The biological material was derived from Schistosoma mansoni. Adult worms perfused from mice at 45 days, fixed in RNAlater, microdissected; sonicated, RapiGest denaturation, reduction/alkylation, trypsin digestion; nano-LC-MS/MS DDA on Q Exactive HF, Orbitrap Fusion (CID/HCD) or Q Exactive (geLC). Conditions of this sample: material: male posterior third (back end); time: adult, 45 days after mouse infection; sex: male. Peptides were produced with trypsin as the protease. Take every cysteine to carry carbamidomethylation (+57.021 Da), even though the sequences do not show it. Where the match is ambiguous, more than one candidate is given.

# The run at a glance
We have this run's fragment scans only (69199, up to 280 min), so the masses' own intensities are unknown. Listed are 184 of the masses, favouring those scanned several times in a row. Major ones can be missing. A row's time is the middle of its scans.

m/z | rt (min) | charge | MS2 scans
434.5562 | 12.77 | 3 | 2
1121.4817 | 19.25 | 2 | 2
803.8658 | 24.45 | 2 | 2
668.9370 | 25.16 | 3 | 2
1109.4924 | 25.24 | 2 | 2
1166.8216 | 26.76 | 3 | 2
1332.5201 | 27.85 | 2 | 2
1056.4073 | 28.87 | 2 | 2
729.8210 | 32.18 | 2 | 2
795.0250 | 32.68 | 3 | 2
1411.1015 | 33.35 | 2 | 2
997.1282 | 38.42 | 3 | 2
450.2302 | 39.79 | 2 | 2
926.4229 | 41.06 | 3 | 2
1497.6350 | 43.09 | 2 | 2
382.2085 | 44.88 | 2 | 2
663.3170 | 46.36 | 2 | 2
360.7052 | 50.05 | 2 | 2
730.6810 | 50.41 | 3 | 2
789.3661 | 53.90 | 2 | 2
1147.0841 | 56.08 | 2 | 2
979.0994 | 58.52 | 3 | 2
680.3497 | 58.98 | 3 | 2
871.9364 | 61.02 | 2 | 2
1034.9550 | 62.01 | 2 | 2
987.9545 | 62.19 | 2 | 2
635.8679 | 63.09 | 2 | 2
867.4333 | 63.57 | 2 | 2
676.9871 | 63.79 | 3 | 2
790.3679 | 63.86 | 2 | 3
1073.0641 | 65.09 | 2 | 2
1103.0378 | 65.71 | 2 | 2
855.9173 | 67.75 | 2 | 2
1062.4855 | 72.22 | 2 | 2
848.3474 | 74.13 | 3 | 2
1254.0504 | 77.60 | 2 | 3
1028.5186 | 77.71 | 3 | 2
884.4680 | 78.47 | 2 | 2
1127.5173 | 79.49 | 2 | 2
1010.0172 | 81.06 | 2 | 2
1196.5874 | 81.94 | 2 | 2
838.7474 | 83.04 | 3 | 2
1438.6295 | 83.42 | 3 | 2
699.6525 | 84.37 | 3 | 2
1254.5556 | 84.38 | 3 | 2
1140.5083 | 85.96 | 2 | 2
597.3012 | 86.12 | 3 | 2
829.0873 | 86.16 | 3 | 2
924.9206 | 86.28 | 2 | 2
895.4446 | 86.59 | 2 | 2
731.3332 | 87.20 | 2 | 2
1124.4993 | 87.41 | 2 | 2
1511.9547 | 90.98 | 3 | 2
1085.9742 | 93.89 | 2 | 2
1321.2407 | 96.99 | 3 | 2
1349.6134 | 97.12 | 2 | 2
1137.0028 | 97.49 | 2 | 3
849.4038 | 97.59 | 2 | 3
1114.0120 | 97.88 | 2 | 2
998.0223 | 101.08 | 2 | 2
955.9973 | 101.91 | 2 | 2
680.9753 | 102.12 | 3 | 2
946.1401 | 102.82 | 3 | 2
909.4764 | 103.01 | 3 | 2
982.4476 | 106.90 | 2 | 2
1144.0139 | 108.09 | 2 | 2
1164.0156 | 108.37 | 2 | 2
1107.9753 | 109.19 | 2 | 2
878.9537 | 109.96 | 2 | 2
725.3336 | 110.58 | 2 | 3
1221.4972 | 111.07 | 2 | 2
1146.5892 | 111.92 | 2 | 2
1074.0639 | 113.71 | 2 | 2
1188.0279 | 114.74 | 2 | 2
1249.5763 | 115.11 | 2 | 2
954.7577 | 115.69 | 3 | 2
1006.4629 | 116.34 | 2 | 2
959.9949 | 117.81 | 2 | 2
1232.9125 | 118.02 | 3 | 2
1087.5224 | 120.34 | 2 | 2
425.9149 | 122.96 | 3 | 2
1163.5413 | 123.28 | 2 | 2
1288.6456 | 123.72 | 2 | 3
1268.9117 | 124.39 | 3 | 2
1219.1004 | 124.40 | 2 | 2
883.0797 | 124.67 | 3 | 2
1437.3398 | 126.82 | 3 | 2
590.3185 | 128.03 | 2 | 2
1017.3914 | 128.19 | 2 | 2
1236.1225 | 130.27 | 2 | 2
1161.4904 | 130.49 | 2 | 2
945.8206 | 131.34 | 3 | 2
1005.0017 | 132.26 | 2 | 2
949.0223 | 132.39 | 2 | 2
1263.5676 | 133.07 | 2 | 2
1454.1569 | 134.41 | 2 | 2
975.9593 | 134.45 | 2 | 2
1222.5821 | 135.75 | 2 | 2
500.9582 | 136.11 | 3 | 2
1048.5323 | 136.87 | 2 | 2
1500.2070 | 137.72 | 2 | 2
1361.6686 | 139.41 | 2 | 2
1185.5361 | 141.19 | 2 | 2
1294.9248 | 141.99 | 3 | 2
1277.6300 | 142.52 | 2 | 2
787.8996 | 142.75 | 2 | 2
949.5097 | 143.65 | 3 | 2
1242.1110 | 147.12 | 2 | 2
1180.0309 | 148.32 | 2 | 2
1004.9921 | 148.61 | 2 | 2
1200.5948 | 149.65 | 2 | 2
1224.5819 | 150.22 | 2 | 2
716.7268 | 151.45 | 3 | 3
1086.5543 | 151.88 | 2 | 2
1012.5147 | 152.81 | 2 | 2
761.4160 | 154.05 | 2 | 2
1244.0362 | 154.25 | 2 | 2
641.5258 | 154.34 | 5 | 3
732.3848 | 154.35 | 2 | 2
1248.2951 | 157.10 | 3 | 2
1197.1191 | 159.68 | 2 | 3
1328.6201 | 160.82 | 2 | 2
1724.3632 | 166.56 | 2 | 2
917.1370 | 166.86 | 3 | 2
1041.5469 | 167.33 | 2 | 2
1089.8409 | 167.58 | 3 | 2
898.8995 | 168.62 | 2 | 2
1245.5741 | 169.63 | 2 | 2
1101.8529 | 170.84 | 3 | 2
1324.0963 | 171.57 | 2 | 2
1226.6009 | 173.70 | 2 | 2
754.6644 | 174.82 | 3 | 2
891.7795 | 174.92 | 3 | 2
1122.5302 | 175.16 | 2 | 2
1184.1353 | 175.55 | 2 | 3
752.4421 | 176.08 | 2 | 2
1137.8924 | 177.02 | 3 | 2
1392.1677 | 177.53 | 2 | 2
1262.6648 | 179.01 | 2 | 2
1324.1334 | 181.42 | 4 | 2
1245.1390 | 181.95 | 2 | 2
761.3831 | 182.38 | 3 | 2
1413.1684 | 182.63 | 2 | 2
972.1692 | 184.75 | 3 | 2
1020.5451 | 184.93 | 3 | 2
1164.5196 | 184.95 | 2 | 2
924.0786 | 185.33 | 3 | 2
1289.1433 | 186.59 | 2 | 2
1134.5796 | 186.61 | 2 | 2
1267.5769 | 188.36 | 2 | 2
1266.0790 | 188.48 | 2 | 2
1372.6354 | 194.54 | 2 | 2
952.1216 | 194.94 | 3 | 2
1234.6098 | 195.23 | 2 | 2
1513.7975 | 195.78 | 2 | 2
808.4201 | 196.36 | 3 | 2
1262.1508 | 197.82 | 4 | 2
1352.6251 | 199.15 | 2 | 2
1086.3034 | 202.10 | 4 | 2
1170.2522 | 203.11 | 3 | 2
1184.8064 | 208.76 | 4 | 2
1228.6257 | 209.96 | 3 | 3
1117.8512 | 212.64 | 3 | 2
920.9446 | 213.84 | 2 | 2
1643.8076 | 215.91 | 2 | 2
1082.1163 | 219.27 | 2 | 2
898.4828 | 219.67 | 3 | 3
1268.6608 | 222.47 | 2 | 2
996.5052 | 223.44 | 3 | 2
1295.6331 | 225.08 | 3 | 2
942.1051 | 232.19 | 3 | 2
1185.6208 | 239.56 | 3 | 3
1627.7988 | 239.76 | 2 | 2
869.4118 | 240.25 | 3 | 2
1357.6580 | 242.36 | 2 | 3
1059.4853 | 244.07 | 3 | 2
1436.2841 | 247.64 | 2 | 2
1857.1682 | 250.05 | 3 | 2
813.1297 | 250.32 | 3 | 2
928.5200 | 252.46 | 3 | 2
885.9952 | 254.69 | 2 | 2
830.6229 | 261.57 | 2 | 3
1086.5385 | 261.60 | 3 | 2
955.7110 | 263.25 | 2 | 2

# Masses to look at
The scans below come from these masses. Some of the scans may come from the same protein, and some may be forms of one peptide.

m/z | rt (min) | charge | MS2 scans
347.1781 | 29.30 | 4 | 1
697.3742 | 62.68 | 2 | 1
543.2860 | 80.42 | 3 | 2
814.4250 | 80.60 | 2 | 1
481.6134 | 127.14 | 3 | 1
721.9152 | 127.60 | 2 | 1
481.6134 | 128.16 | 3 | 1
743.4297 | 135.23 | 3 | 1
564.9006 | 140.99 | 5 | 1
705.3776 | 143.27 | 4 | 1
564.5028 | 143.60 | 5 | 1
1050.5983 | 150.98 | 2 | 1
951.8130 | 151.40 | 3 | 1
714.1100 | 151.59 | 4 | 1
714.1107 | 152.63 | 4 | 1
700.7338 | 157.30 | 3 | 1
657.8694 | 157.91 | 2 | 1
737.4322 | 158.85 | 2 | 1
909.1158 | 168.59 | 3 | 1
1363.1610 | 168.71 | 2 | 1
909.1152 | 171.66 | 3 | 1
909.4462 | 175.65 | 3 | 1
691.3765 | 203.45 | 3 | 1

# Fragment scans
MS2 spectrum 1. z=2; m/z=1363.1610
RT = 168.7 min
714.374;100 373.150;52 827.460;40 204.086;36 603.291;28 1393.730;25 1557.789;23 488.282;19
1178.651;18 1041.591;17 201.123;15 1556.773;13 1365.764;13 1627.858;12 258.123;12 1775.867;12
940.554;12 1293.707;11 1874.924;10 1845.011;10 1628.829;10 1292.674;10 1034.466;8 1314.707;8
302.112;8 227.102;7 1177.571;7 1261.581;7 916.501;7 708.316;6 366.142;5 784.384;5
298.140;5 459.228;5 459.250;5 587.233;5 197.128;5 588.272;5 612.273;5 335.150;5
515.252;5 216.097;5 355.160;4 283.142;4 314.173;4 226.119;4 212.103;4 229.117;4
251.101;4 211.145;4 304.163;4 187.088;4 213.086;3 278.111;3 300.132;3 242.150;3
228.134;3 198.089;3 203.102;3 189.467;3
Plausible peptides:
  AWDISYNTFAYTNHTILPEALER | near certain, 99%
Peak identities:
714.374: y6
373.150: b3
827.460: y7
1393.730: y12
488.282: y4
1178.651: y10
1041.591: y9
201.123: int. IS
1627.858: y14
258.123: b2
940.554: y8
1292.674: y11
302.112: int. WD
227.102: int. PE
298.140: int. PEA
216.097: int. NT
314.173: int. EAL
229.117: int. DI
251.101: int. SY
211.145: int. LP
304.163: y2
278.111: int. YN

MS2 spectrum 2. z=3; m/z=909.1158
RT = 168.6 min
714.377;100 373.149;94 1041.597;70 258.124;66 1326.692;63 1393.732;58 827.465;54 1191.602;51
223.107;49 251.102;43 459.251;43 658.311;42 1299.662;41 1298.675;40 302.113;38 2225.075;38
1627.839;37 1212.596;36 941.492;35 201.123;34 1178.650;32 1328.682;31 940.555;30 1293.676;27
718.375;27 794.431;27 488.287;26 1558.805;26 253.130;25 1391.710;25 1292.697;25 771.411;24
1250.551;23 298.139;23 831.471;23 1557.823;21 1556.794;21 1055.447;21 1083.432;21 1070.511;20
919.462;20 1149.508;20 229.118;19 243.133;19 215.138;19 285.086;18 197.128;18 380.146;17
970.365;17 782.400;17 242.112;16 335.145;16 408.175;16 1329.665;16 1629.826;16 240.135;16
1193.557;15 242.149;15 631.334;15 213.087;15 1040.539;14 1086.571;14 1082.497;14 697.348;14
Same neutral mass as scan 1, in a different charge state and at about the same time. Shared peaks include scan 1's y6, y7, y8, y9, y10, y11, y12 and y14.
Plausible peptides:
  AWDISYNTFAYTNHTILPEALER | near certain, 99%
Peak identities:
714.377: y6
373.149: b3
1041.597: y9
258.124: b2
1393.732: y12
827.465: y7
1627.839: y14
1178.650: y10
940.555: y8
488.287: y4
1292.697: y11
298.139: int. PEA
1556.794: y13
697.348: y6-NH3

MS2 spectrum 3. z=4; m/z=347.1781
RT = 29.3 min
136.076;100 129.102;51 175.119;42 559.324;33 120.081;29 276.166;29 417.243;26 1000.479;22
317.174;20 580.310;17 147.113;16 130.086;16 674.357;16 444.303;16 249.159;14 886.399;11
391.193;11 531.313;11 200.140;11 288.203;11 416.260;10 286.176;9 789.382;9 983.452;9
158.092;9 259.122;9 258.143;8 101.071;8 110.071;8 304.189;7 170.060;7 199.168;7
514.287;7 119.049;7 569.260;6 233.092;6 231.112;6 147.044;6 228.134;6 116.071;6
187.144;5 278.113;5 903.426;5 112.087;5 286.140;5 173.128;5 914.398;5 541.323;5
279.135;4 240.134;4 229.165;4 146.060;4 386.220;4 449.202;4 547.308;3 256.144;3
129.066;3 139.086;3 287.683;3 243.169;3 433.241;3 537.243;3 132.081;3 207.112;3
Plausible peptides:
  AKWPNDDDRIR | near certain, 99%
Peak identities:
175.119: y1
559.324: y4
1000.479: y8
674.357: y5
444.303: y3
886.399: y7-NH3
200.140: b2
288.203: y2
789.382: y6
983.452: y8-NH3
158.092: y1-NH3
903.426: y7
112.087: imm R-NH3
541.323: y4-H2O
386.220: b3

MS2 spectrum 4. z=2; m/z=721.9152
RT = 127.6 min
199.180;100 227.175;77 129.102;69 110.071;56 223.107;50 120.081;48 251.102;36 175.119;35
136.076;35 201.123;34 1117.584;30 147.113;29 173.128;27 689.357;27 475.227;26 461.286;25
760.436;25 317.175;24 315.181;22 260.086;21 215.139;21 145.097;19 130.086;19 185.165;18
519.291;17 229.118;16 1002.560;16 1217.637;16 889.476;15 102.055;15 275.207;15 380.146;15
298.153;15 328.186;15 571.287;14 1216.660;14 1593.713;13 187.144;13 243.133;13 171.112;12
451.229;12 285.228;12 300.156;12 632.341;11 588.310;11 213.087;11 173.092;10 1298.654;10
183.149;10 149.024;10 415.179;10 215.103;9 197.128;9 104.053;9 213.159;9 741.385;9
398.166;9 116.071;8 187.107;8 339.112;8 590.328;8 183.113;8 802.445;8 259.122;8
Plausible peptides:
  ILVDLEGLEWKK | near certain, 99%
Peak identities:
199.180: a2
227.175: b2
129.102: y1-H2O
1117.584: y9
147.113: y1
461.286: y3
760.436: y6
130.086: y1-NH3
1002.560: y8
889.476: y7
102.055: imm E
275.207: y2
328.186: int. LVD
1216.660: y10
300.156: int. LEG
415.179: int. DLEG
590.328: y4

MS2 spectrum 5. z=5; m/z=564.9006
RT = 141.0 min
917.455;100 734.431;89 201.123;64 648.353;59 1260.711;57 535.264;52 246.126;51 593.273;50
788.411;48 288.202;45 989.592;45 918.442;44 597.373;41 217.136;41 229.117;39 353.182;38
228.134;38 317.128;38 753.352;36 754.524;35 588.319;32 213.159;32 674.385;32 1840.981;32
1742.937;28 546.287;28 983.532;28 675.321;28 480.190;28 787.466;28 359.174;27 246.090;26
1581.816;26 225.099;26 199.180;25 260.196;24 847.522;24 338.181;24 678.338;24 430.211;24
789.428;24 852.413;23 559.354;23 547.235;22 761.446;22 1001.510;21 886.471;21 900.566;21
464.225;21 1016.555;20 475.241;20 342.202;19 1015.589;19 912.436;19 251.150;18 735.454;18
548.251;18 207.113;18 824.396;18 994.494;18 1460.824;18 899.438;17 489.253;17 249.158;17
Plausible peptides:
  INMAYLCIVGSHTVN[Deamidated]GVAAIHSHLLK via the M+1 peak | very likely, 90%
Peak identities:
734.431: y6
1260.711: y12
593.273: b5
989.592: y9
597.373: y5
228.134: b2
317.128: int. NMA
1840.981: y18
480.190: int. NMAY
359.174: b3
260.196: y2
847.522: y7
338.181: int. HTV
430.211: b4
475.241: int. IHSH
1460.824: y14

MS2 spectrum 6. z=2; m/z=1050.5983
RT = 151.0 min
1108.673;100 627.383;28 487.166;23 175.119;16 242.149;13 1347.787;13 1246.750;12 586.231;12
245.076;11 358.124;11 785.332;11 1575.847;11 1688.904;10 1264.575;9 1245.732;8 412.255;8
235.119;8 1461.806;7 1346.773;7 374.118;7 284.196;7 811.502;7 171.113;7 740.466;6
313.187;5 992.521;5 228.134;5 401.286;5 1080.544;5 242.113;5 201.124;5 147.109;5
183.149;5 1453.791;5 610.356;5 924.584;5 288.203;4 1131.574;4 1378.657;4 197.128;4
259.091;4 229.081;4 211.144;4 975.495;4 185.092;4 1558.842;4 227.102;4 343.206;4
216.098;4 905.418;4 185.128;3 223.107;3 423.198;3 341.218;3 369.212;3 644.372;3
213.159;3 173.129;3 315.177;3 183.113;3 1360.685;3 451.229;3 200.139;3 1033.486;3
Plausible peptides:
  VAIQLNDTHPSLAIPELLR | near certain, 99%
Peak identities:
1108.673: y10
627.383: y5
175.119: y1
242.149: int. IQ
1575.847: y14
1245.732: y11
412.255: b4
235.119: int. HP
1461.806: y13
1346.773: y12
284.196: b3
811.502: y7
171.113: b2
740.466: y6
313.187: int. AIQ
992.521: b9
228.134: int. LN
401.286: y3
201.124: int. SL
183.149: int. IP-CO
610.356: y5-NH3
924.584: y8
288.203: y2
211.144: int. IP
975.495: b9-NH3
185.092: int. PS
227.102: int. PE
185.128: int. AI
423.198: int. THPS
369.212: int. PSLA
173.129: int. SL-CO
183.113: int. SL-H2O
200.139: int. LN-CO

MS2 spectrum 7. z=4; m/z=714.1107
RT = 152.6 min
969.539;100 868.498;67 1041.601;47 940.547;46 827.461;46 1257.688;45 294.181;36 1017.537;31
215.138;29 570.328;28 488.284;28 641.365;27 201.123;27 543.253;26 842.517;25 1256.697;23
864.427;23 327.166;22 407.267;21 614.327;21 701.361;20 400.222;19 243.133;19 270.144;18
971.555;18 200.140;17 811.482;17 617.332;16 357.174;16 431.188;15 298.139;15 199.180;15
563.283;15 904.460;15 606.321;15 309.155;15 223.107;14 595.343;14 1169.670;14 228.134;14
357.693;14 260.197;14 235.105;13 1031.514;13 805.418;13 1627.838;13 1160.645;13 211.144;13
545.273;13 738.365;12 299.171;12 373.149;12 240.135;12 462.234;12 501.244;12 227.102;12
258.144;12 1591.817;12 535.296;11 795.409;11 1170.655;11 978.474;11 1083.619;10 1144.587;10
Compared with scan 2, the neutral mass is about 128.09 Da heavier. Shared peaks include that scan's y4, y7, y8, y9 and y14. Shifted by that mass: scan 2's b3 to 501.244 (b4 here).
Plausible peptides:
  KAWDISYNTFAYTNHTILPEALER | near certain, 99%
Peak identities:
1041.601: y9
940.547: y8
827.461: y7
488.284: y4
864.427: b7
614.327: b5
701.361: b6
400.222: y3-NH3
200.140: b2
617.332: y5
298.139: int. PEA
357.693: y6 2+
805.418: y14-H2O 2+
1627.838: y14
1160.645: y10-H2O
373.149: int. AWD
501.244: b4
978.474: b8

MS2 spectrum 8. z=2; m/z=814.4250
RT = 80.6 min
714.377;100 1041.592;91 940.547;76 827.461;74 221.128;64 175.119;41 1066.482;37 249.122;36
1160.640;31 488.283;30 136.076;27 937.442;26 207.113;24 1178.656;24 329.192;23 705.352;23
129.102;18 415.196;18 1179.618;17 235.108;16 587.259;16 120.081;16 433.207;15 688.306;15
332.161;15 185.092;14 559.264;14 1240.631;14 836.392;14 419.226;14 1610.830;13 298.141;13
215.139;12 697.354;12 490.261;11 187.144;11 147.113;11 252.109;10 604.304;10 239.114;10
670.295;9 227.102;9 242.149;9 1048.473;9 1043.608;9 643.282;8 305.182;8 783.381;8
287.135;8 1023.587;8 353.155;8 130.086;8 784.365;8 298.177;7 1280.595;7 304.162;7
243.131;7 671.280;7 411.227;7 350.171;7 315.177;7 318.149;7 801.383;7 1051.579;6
Compared with scan 1, the neutral mass is about 1097.47 Da lighter. Shared peaks include that scan's y2, y4, y6, y7, y8, y9 and y10.
Plausible peptides:
  AYTNHTILPEALER | near certain, 99%
Peak identities:
714.377: y6
1041.592: y9
940.547: y8
827.461: y7
175.119: y1
1160.640: y10-H2O
488.283: y4
136.076: imm Y
207.113: a2
1178.656: y10
235.108: b2
587.259: b5
688.306: b6
559.264: a5
298.141: int. PEA
215.139: int. TI
697.354: y6-NH3
187.144: int. TI-CO
252.109: int. NH
239.114: int. HT
670.295: b6-H2O
227.102: int. PE
783.381: b7-H2O
287.135: y2-NH3
1023.587: y9-H2O
353.155: int. TNH
784.365: b7-NH3
304.162: y2
671.280: b6-NH3
411.227: int. LPEA
318.149: b3-H2O
801.383: b7

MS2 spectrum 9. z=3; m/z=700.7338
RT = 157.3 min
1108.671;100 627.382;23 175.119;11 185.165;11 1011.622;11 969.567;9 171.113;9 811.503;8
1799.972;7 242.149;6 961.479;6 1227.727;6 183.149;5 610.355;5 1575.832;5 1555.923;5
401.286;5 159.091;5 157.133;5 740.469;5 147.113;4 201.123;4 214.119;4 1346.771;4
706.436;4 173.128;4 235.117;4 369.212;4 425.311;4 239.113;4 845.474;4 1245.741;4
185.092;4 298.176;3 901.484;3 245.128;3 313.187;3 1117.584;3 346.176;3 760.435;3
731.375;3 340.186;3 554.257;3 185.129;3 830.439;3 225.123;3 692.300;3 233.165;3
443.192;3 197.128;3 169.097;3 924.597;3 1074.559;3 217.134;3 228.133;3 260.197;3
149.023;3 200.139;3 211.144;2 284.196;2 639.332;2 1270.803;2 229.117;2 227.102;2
The same neutral mass as scan 6, in a different charge state, but 6 min later. The peaks in common include that scan's y5, y6, y7, y8, y10, y11, y12 and y14.
Plausible peptides:
  VAIQLNDTHPSLAIPELLR | near certain, 99%
Peak identities:
1108.671: y10
627.382: y5
175.119: y1
1011.622: y9
171.113: b2
811.503: y7
1799.972: y16-NH3
242.149: int. IQ
1227.727: y11-H2O
183.149: int. IP-CO
610.355: y5-NH3
1575.832: y14
401.286: y3
157.133: int. AI-CO
740.469: y6
201.123: int. SL
1346.771: y12
173.128: int. SL-CO
235.117: int. HP
369.212: int. PSLA
239.113: int. TH
1245.741: y11
185.092: int. PS
298.176: int. PSL
313.187: int. AIQ
340.186: int. IPE
185.129: int. AI
924.597: y8
228.133: int. LN
200.139: int. LN-CO
211.144: int. IP
284.196: b3
227.102: int. PE

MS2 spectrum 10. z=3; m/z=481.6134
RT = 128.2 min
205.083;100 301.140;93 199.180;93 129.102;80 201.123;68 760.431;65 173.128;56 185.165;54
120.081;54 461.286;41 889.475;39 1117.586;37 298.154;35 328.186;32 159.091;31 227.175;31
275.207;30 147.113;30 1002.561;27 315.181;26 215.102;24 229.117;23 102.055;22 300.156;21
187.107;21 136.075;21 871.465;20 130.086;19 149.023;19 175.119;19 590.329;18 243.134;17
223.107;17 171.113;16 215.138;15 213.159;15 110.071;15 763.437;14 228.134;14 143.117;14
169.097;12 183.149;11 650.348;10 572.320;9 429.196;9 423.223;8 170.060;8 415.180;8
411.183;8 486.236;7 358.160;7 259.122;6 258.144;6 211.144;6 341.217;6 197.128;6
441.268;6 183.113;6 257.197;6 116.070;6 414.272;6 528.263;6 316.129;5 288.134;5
The same neutral mass as scan 4, at another charge. Recurring here: that scan's y1, y2, y3, y4, y6, y7, y8 and y9.
Plausible peptides:
  ILVDLEGLEWKK | near certain, 99%
Peak identities:
199.180: a2
129.102: y1-H2O
760.431: y6
461.286: y3
889.475: y7
1117.586: y9
328.186: int. LVD
159.091: imm W
227.175: b2
275.207: y2
147.113: y1
1002.561: y8
102.055: imm E
300.156: int. LEG
871.465: y7-H2O
130.086: y1-NH3
590.329: y4
572.320: y4-H2O
429.196: int. EGLE
415.180: int. DLEG
486.236: int. GLEW
358.160: int. DLE
441.268: b4
257.197: y2-H2O

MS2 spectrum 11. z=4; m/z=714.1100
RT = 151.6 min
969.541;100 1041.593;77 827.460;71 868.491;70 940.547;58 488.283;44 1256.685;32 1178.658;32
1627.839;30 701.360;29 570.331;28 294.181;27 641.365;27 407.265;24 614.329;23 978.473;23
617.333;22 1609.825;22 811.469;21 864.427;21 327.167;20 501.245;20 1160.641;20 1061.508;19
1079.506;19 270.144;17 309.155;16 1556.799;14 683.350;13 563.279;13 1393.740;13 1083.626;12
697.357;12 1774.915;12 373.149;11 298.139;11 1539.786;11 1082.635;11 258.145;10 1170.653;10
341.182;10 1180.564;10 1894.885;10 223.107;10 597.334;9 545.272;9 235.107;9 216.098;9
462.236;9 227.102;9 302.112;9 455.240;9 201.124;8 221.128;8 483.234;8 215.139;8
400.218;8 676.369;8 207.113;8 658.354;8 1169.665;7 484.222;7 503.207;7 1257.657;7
The same precursor as scan 7. Shared peaks include that scan's b7, b8, y4, y5, y7, y8, y9 and y14.
Plausible peptides:
  KAWDISYNTFAYTNHTILPEALER | near certain, 99%
Peak identities:
1041.593: y9
827.460: y7
940.547: y8
488.283: y4
1178.658: y10
1627.839: y14
701.360: b6
614.329: b5
978.473: b8
617.333: y5
1609.825: y14-H2O
864.427: b7
501.245: b4
1160.641: y10-H2O
1061.508: b9-H2O
1079.506: b9
1556.799: y13
683.350: b6-H2O
1393.740: y12
697.357: y6-NH3
1774.915: y15
373.149: int. AWD
298.139: int. PEA
1539.786: y13-NH3
235.107: int. AY
216.098: int. NT
227.102: int. PE
302.112: int. WD
201.124: int. IS
483.234: b4-H2O
215.139: int. TI
400.218: y3-NH3
207.113: int. AY-CO
484.222: b4-NH3

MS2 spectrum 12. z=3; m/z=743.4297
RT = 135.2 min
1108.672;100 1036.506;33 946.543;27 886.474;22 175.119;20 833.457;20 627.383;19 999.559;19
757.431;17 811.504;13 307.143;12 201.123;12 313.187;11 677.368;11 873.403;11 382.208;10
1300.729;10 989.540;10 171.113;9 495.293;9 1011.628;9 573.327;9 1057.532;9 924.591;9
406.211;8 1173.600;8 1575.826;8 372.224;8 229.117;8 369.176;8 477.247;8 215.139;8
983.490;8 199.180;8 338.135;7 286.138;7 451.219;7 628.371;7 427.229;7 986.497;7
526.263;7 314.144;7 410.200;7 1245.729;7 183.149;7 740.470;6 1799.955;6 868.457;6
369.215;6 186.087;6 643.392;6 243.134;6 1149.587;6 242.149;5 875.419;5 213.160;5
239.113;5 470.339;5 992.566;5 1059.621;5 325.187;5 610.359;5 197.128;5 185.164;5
Compared with scan 6, the neutral mass is about 128.09 Da heavier. Recurring here: scan 6's y1, y5, y6, y7, y8, y10, y11 and y14.
Plausible peptides:
  KVAIQLNDTHPSLAIPELLR | very likely, 90%
Peak identities:
1108.672: y10
175.119: y1
627.383: y5
811.504: y7
313.187: int. AIQ
1011.628: y9
924.591: y8
1575.826: y14
1245.729: y11
740.470: y6
1799.955: y16-NH3
369.215: int. PSLA
610.359: y5-NH3

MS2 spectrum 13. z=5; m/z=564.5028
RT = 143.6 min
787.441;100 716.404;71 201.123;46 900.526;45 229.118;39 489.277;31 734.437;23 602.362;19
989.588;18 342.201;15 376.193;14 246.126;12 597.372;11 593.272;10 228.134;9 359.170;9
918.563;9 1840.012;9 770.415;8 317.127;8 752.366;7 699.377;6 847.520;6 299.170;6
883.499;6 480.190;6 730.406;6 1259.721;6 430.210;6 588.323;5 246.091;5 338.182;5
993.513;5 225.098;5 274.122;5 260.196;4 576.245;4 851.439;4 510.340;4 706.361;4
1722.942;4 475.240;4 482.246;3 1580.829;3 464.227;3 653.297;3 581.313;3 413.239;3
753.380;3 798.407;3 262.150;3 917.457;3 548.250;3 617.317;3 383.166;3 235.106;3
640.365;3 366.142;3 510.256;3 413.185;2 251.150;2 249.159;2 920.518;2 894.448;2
Plausible peptides:
  INMAYLCIVGSHTVNGVAAIHSHLLK | near certain, 99%
Peak identities:
900.526: y8-H2O
734.437: y6
989.588: y9
597.372: y5
593.272: b5
228.134: b2
359.170: b3
918.563: y8
1840.012: y18
317.127: int. NMA
847.520: y7
299.170: int. GVAA
480.190: int. NMAY
1259.721: y12
430.210: b4
338.182: int. HTV
260.196: y2
576.245: b5-NH3
510.340: y4
706.361: b6
1722.942: y17-H2O
475.240: int. IHSH
383.166: int. GSHT
413.185: b4-NH3
920.518: y18 2+

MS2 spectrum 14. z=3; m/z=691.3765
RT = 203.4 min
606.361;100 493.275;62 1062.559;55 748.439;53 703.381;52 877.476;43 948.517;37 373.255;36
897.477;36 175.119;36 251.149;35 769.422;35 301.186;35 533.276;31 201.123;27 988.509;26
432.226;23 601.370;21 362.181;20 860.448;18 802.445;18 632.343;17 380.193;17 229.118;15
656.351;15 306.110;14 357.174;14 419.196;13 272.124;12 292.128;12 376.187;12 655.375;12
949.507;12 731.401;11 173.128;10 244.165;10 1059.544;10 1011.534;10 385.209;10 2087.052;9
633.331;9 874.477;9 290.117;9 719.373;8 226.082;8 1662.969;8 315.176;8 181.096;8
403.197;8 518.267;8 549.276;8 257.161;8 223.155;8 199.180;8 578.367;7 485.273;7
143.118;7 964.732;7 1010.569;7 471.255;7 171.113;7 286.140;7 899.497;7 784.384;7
Plausible peptides:
  HLEIIYQINAEFLDVVR | near certain, 99%
Peak identities:
606.361: b5
493.275: b4
1062.559: y9
748.439: y6
877.476: y7
948.517: y8
373.255: y3
897.477: b7
175.119: y1
251.149: b2
769.422: b6
301.186: y5 2+
201.123: int. LD-CO
601.370: y5
362.181: b3-H2O
860.448: y7-NH3
380.193: b3
229.118: int. LD
292.128: int. YQ
376.187: int. FLD
949.507: b16 2+
731.401: y6-NH3
385.209: b6 2+
257.161: y2-NH3
223.155: a2
578.367: a5
1010.569: b8
471.255: y4-NH3

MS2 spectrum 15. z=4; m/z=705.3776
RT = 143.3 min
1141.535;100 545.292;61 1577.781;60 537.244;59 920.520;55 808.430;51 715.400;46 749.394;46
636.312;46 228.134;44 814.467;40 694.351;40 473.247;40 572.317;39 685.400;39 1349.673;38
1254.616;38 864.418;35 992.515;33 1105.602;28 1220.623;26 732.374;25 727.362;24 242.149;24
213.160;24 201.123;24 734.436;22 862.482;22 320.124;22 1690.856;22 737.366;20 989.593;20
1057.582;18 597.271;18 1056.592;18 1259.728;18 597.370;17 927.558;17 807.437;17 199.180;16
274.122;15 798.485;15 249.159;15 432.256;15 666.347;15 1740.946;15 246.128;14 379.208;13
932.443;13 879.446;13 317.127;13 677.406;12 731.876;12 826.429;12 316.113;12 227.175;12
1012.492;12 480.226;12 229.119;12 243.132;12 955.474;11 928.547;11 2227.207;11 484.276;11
The same neutral mass as scan 13, in a different charge state and at about the same time. The peaks in common include scan 13's b2, y5, y6, y9, y12 and y18 2+.
Plausible peptides:
  INMAYLCIVGSHTVNGVAAIHSHLLK | very likely, 90%
Peak identities:
920.520: y18 2+
228.134: b2
734.436: y6
862.482: y17-NH3 2+
989.593: y9
1259.728: y12
597.370: y5
1740.946: y17

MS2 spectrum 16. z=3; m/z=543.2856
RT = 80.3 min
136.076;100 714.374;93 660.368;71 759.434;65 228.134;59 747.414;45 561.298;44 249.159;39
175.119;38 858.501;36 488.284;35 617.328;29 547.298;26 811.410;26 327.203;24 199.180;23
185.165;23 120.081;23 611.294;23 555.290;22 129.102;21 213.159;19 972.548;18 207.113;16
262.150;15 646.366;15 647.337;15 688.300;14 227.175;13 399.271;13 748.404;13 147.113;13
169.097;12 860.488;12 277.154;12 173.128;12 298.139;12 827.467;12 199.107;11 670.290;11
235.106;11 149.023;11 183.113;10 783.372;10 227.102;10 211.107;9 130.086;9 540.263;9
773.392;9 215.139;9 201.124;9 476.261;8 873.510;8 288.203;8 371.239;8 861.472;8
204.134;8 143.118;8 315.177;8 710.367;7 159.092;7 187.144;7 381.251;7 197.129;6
Same neutral mass as scan 8, in a different charge state and at about the same time. Recurring here: scan 8's b2, b6, y1, y4, y6 and y7.
Plausible peptides:
  AYTNHTILPEALER | near certain, 99%
Peak identities:
136.076: imm Y
714.374: y6
175.119: y1
488.284: y4
617.328: y5
207.113: a2
688.300: b6
298.139: int. PEA
827.467: y7
670.290: b6-H2O
235.106: b2
783.372: b7-H2O
540.263: int. PEALE

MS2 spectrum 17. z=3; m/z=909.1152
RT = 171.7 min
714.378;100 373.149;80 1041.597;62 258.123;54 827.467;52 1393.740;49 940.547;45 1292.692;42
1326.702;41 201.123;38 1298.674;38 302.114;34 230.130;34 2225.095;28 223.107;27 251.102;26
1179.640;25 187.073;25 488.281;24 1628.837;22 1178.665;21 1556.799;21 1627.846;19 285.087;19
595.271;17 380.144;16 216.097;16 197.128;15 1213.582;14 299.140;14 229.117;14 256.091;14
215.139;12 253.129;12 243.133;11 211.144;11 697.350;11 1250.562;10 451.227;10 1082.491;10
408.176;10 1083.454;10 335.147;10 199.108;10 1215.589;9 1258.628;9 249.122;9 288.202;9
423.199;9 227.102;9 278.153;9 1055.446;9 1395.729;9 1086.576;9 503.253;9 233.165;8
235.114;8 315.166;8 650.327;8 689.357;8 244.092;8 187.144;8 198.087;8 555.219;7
The same precursor as scan 2, but 3 min later. Shared peaks include scan 2's y7, y8, y9, y10, y11, y12, y13 and y14.
Plausible peptides:
  AWDISYNTFAYTNHTILPEALER | near certain, 99%
Peak identities:
714.378: y6
373.149: b3
1041.597: y9
258.123: b2
827.467: y7
1393.740: y12
940.547: y8
1292.692: y11
201.123: int. IS
302.114: int. WD
230.130: a2
223.107: int. SY-CO
251.102: int. SY
488.281: y4
1628.837: y14 M+1
1178.665: y10
1556.799: y13
1627.846: y14
216.097: int. NT
197.128: int. TI-H2O
229.117: int. DI
215.139: int. TI
243.133: int. LE
211.144: int. LP
697.350: y6-NH3
199.108: int. PE-CO
249.122: int. TF
227.102: int. PE
187.144: int. TI-CO
198.087: int. NT-H2O

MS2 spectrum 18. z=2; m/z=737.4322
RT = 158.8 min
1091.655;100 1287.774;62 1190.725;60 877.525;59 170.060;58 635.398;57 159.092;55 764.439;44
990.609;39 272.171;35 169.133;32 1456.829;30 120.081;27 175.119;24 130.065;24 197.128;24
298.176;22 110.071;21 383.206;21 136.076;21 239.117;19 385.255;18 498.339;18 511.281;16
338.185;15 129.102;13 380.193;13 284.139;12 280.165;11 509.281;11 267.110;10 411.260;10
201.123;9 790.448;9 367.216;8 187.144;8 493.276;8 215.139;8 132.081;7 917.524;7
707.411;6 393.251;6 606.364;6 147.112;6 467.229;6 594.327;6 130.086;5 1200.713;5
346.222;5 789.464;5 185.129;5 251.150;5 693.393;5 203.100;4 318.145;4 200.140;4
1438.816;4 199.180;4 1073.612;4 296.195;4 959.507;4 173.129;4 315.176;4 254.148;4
Plausible peptides:
  WPVTLLEHILPR | near certain, 99%
Peak identities:
1091.655: y9
1287.774: y11
1190.725: y10
877.525: y7
635.398: y5
159.092: imm W
764.439: y6
990.609: y8
272.171: y2
169.133: int. PV-CO
175.119: y1
197.128: int. PV
298.176: int. PVT
110.071: imm H
383.206: b3
385.255: y3
498.339: y4
380.193: int. LEH
284.139: b2
280.165: int. PVT-H2O
267.110: int. EH
411.260: int. PVTL
201.123: int. VT
187.144: int. TL-CO
493.276: int. LLEH
215.139: int. TL
251.150: int. HI
173.129: int. VT-CO

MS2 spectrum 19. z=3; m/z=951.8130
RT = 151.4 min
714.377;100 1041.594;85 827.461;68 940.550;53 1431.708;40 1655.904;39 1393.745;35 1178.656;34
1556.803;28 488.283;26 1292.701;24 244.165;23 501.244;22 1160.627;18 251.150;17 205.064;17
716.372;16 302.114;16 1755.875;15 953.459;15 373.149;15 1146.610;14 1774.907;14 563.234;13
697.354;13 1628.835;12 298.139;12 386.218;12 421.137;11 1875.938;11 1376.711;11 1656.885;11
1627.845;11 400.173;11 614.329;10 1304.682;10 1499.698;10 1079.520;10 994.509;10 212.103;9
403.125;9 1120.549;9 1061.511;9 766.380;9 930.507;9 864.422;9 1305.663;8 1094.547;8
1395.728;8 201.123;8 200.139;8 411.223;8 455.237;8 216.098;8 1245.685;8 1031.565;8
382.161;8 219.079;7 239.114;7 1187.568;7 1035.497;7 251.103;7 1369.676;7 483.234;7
The same neutral mass as scan 7, in a different charge state. Recurring here: scan 7's b4, b5, b7, y4, y7, y8, y9 and y14.
Plausible peptides:
  KAWDISYNTFAYTNHTILPEALER | near certain, 99%
Peak identities:
714.377: y6
1041.594: y9
827.461: y7
940.550: y8
1393.745: y12
1178.656: y10
1556.803: y13
488.283: y4
1292.701: y11
501.244: b4
302.114: int. WD
373.149: int. AWD
1774.907: y15
697.354: y6-NH3
1628.835: y14 M+1
298.139: int. PEA
386.218: b3
1376.711: y12-NH3
1627.845: y14
614.329: b5
1079.520: b9
1120.549: y19 2+
1061.511: b9-H2O
864.422: b7
201.123: int. IS
200.139: b2
411.223: int. LPEA
216.098: int. NT
239.114: int. HT
251.103: int. SY
483.234: b4-H2O

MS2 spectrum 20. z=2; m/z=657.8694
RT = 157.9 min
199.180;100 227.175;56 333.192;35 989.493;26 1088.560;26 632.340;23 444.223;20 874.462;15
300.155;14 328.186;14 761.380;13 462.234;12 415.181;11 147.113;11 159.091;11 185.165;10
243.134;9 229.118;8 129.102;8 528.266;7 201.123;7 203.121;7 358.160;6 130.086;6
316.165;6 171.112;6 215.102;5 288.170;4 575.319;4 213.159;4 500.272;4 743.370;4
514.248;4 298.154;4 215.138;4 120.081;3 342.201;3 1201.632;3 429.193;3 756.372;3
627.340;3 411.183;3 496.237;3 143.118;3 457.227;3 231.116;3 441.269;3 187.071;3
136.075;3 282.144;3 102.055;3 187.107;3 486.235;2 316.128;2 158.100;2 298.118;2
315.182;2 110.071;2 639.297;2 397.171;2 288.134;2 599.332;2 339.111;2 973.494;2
Compared with scan 4, this peptide measures about 128.09 Da lighter. Recurring here: scan 4's b2 and y1. Shifted by that mass: scan 4's y3 to 333.192 (y2 here), y4 to 462.234 (y3 here), y6 to 632.340 (y5 here), y7 to 761.380 (y6 here), y8 to 874.462 (y7 here).
Plausible peptides:
  ILVDLEGLEWK | near certain, 99%
Peak identities:
199.180: a2
227.175: b2
333.192: y2
989.493: y8
1088.560: y9
632.340: y5
444.223: y3-H2O
874.462: y7
300.155: int. LEG
328.186: int. LVD
761.380: y6
462.234: y3
415.181: int. DLEG
147.113: y1
159.091: imm W
185.165: int. LV-CO
243.134: int. LE
229.118: int. DL
129.102: y1-H2O
201.123: int. DL-CO
358.160: int. DLE
130.086: y1-NH3
316.165: y2-NH3
171.112: int. GL
215.102: int. VD
575.319: y4
213.159: int. LV
743.370: y6-H2O
215.138: int. LE-CO
143.118: int. GL-CO
457.227: int. VDLE
441.269: b4
187.071: int. EG
282.144: int. LEG-H2O
102.055: imm E
187.107: int. VD-CO
486.235: int. GLEW
316.128: int. EW
298.118: int. EW-H2O
315.182: y2-H2O
288.134: int. EW-CO

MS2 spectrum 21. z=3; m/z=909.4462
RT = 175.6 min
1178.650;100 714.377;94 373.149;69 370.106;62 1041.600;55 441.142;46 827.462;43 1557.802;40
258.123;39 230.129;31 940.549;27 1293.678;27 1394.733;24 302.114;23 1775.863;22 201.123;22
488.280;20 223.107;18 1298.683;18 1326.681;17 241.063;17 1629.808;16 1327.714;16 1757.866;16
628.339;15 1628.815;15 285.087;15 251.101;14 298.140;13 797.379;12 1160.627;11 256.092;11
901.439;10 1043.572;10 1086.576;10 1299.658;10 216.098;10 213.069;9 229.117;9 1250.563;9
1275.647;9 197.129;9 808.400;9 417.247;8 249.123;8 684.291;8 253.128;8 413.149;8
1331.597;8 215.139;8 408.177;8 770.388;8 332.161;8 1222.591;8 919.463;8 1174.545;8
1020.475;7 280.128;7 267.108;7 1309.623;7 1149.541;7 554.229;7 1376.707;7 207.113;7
Compared with scan 2, the neutral mass is about 0.99 Da heavier. The peaks in common include that scan's b2, b3, y4, y6, y7, y8, y9 and y10. Moved by the same mass: that scan's y11 to 1293.678, y12 to 1394.733, y13 to 1557.802, y14 to 1628.815.
Plausible peptides:
  AWDISYNTFAYTN[Deamidated]HTILPEALER | near certain, 98%
Peak identities:
1178.650: y10
714.377: y6
373.149: b3
1041.600: y9
827.462: y7
1557.802: y13
258.123: b2
230.129: a2
940.549: y8
1293.678: y11
1394.733: y12
302.114: int. WD
1775.863: y15
201.123: int. IS
488.280: y4
223.107: int. SY-CO
1629.808: y14 M+1
1757.866: y15-H2O
1628.815: y14
251.101: int. SY
298.140: int. PEA
1160.627: y10-H2O
216.098: int. NT
229.117: int. DI
1275.647: y11-H2O
197.129: int. TI-H2O
417.247: y3
249.123: int. TF
215.139: int. TI
770.388: y13-H2O 2+
280.128: int. PEA-H2O
1376.707: y12-H2O

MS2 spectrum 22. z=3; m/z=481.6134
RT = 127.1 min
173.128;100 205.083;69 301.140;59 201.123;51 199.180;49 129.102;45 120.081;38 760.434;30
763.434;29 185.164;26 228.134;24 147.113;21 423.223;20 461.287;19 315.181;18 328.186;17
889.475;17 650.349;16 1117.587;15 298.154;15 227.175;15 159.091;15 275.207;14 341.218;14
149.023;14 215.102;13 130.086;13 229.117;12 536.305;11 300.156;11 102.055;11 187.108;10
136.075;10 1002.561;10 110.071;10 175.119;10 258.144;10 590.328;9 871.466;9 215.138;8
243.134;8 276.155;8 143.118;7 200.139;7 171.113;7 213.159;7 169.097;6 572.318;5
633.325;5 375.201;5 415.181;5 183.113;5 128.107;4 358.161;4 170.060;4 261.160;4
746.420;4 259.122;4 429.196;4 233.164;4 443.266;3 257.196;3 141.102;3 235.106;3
Same precursor as scan 10. The peaks in common include scan 10's y1, y2, y3, y4, y6, y7, y8 and y9.
Plausible peptides:
  ILVDLEGLEWKK | near certain, 99%
Peak identities:
199.180: a2
129.102: y1-H2O
760.434: y6
147.113: y1
461.287: y3
328.186: int. LVD
889.475: y7
1117.587: y9
227.175: b2
159.091: imm W
275.207: y2
130.086: y1-NH3
300.156: int. LEG
102.055: imm E
1002.561: y8
590.328: y4
871.466: y7-H2O
572.318: y4-H2O
415.181: int. DLEG
358.161: int. DLE
429.196: int. EGLE
257.196: y2-H2O

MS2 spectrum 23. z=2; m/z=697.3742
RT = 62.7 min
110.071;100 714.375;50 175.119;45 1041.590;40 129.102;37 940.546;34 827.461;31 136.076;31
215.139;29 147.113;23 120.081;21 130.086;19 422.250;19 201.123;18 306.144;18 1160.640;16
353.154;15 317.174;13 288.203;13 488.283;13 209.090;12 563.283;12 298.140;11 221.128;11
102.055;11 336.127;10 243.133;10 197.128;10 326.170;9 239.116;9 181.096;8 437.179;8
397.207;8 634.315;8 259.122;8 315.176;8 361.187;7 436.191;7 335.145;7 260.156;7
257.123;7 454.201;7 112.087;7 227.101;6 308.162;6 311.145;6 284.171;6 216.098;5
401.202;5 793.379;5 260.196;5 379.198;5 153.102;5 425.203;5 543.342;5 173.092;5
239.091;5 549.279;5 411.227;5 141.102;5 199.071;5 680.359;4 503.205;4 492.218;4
Against scan 16, this peptide measures about 234.10 Da lighter. The peaks in common include scan 16's y1, y4, y6 and y7. Moved by the same mass: that scan's b6 to 454.201 (b4 here).
Plausible peptides:
  TNHTILPEALER | near certain, 99%
Peak identities:
110.071: imm H
714.375: y6
175.119: y1
1041.590: y9
940.546: y8
827.461: y7
215.139: int. TI
1160.640: y10-H2O
353.154: b3
488.283: y4
209.090: int. PE-H2O
298.140: int. PEA
102.055: imm E
336.127: b3-NH3
243.133: int. LE
197.128: int. TI-H2O
239.116: int. HT
437.179: b4-NH3
436.191: b4-H2O
335.145: b3-H2O
454.201: b4
112.087: imm R-NH3
227.101: int. PE
216.098: b2
549.279: b5-H2O
199.071: b2-NH3

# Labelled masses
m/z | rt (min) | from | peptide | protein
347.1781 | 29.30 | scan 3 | AKWPNDDDRIR | Alpha-1,4 glucan phosphorylase (A0A3Q0KNL7)
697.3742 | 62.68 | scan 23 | TNHTILPEALER | Alpha-1,4 glucan phosphorylase (A0A3Q0KNL7)
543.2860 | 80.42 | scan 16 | AYTNHTILPEALER | Alpha-1,4 glucan phosphorylase (A0A3Q0KNL7)
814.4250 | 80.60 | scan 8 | AYTNHTILPEALER | Alpha-1,4 glucan phosphorylase (A0A3Q0KNL7)
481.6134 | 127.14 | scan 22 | ILVDLEGLEWKK | Alpha-1,4 glucan phosphorylase (A0A3Q0KNL7)
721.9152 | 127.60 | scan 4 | ILVDLEGLEWKK | Alpha-1,4 glucan phosphorylase (A0A3Q0KNL7)
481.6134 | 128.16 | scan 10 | ILVDLEGLEWKK | Alpha-1,4 glucan phosphorylase (A0A3Q0KNL7)
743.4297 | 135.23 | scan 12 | KVAIQLNDTHPSLAIPELLR | Alpha-1,4 glucan phosphorylase (A0A3Q0KNL7)
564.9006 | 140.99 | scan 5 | INMAYLCIVGSHTVN[Deamidated]GVAAIHSHLLK via the M+1 peak | Alpha-1,4 glucan phosphorylase (A0A3Q0KNL7)
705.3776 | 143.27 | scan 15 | INMAYLCIVGSHTVNGVAAIHSHLLK | Alpha-1,4 glucan phosphorylase (A0A3Q0KNL7)
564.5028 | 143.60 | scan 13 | INMAYLCIVGSHTVNGVAAIHSHLLK | Alpha-1,4 glucan phosphorylase (A0A3Q0KNL7)
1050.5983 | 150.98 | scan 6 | VAIQLNDTHPSLAIPELLR | Alpha-1,4 glucan phosphorylase (A0A3Q0KNL7)
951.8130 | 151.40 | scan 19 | KAWDISYNTFAYTNHTILPEALER | Alpha-1,4 glucan phosphorylase (A0A3Q0KNL7)
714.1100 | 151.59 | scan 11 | KAWDISYNTFAYTNHTILPEALER | Alpha-1,4 glucan phosphorylase (A0A3Q0KNL7)
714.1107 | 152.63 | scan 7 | KAWDISYNTFAYTNHTILPEALER | Alpha-1,4 glucan phosphorylase (A0A3Q0KNL7)
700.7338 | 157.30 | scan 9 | VAIQLNDTHPSLAIPELLR | Alpha-1,4 glucan phosphorylase (A0A3Q0KNL7)
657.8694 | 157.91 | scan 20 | ILVDLEGLEWK | Alpha-1,4 glucan phosphorylase (A0A3Q0KNL7)
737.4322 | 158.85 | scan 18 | WPVTLLEHILPR | Alpha-1,4 glucan phosphorylase (A0A3Q0KNL7)
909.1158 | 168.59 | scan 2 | AWDISYNTFAYTNHTILPEALER | Alpha-1,4 glucan phosphorylase (A0A3Q0KNL7)
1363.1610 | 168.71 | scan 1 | AWDISYNTFAYTNHTILPEALER | Alpha-1,4 glucan phosphorylase (A0A3Q0KNL7)
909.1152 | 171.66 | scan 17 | AWDISYNTFAYTNHTILPEALER | Alpha-1,4 glucan phosphorylase (A0A3Q0KNL7)
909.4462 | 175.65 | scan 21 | AWDISYNTFAYTN[Deamidated]HTILPEALER | Alpha-1,4 glucan phosphorylase (A0A3Q0KNL7)
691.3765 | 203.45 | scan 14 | HLEIIYQINAEFLDVVR | Alpha-1,4 glucan phosphorylase (A0A3Q0KNL7)

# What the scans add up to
- Scans 1, 2, 3, 4, 5, 6, 7, 8, 9, 10, 11, 12, 13, 14, 15, 16, 17, 18, 19, 20, 21, 22 and 23: 12 peptides of Alpha-1,4 glucan phosphorylase (A0A3Q0KNL7). These scans cover residues 326-420 and 433-458 of its 841 residues.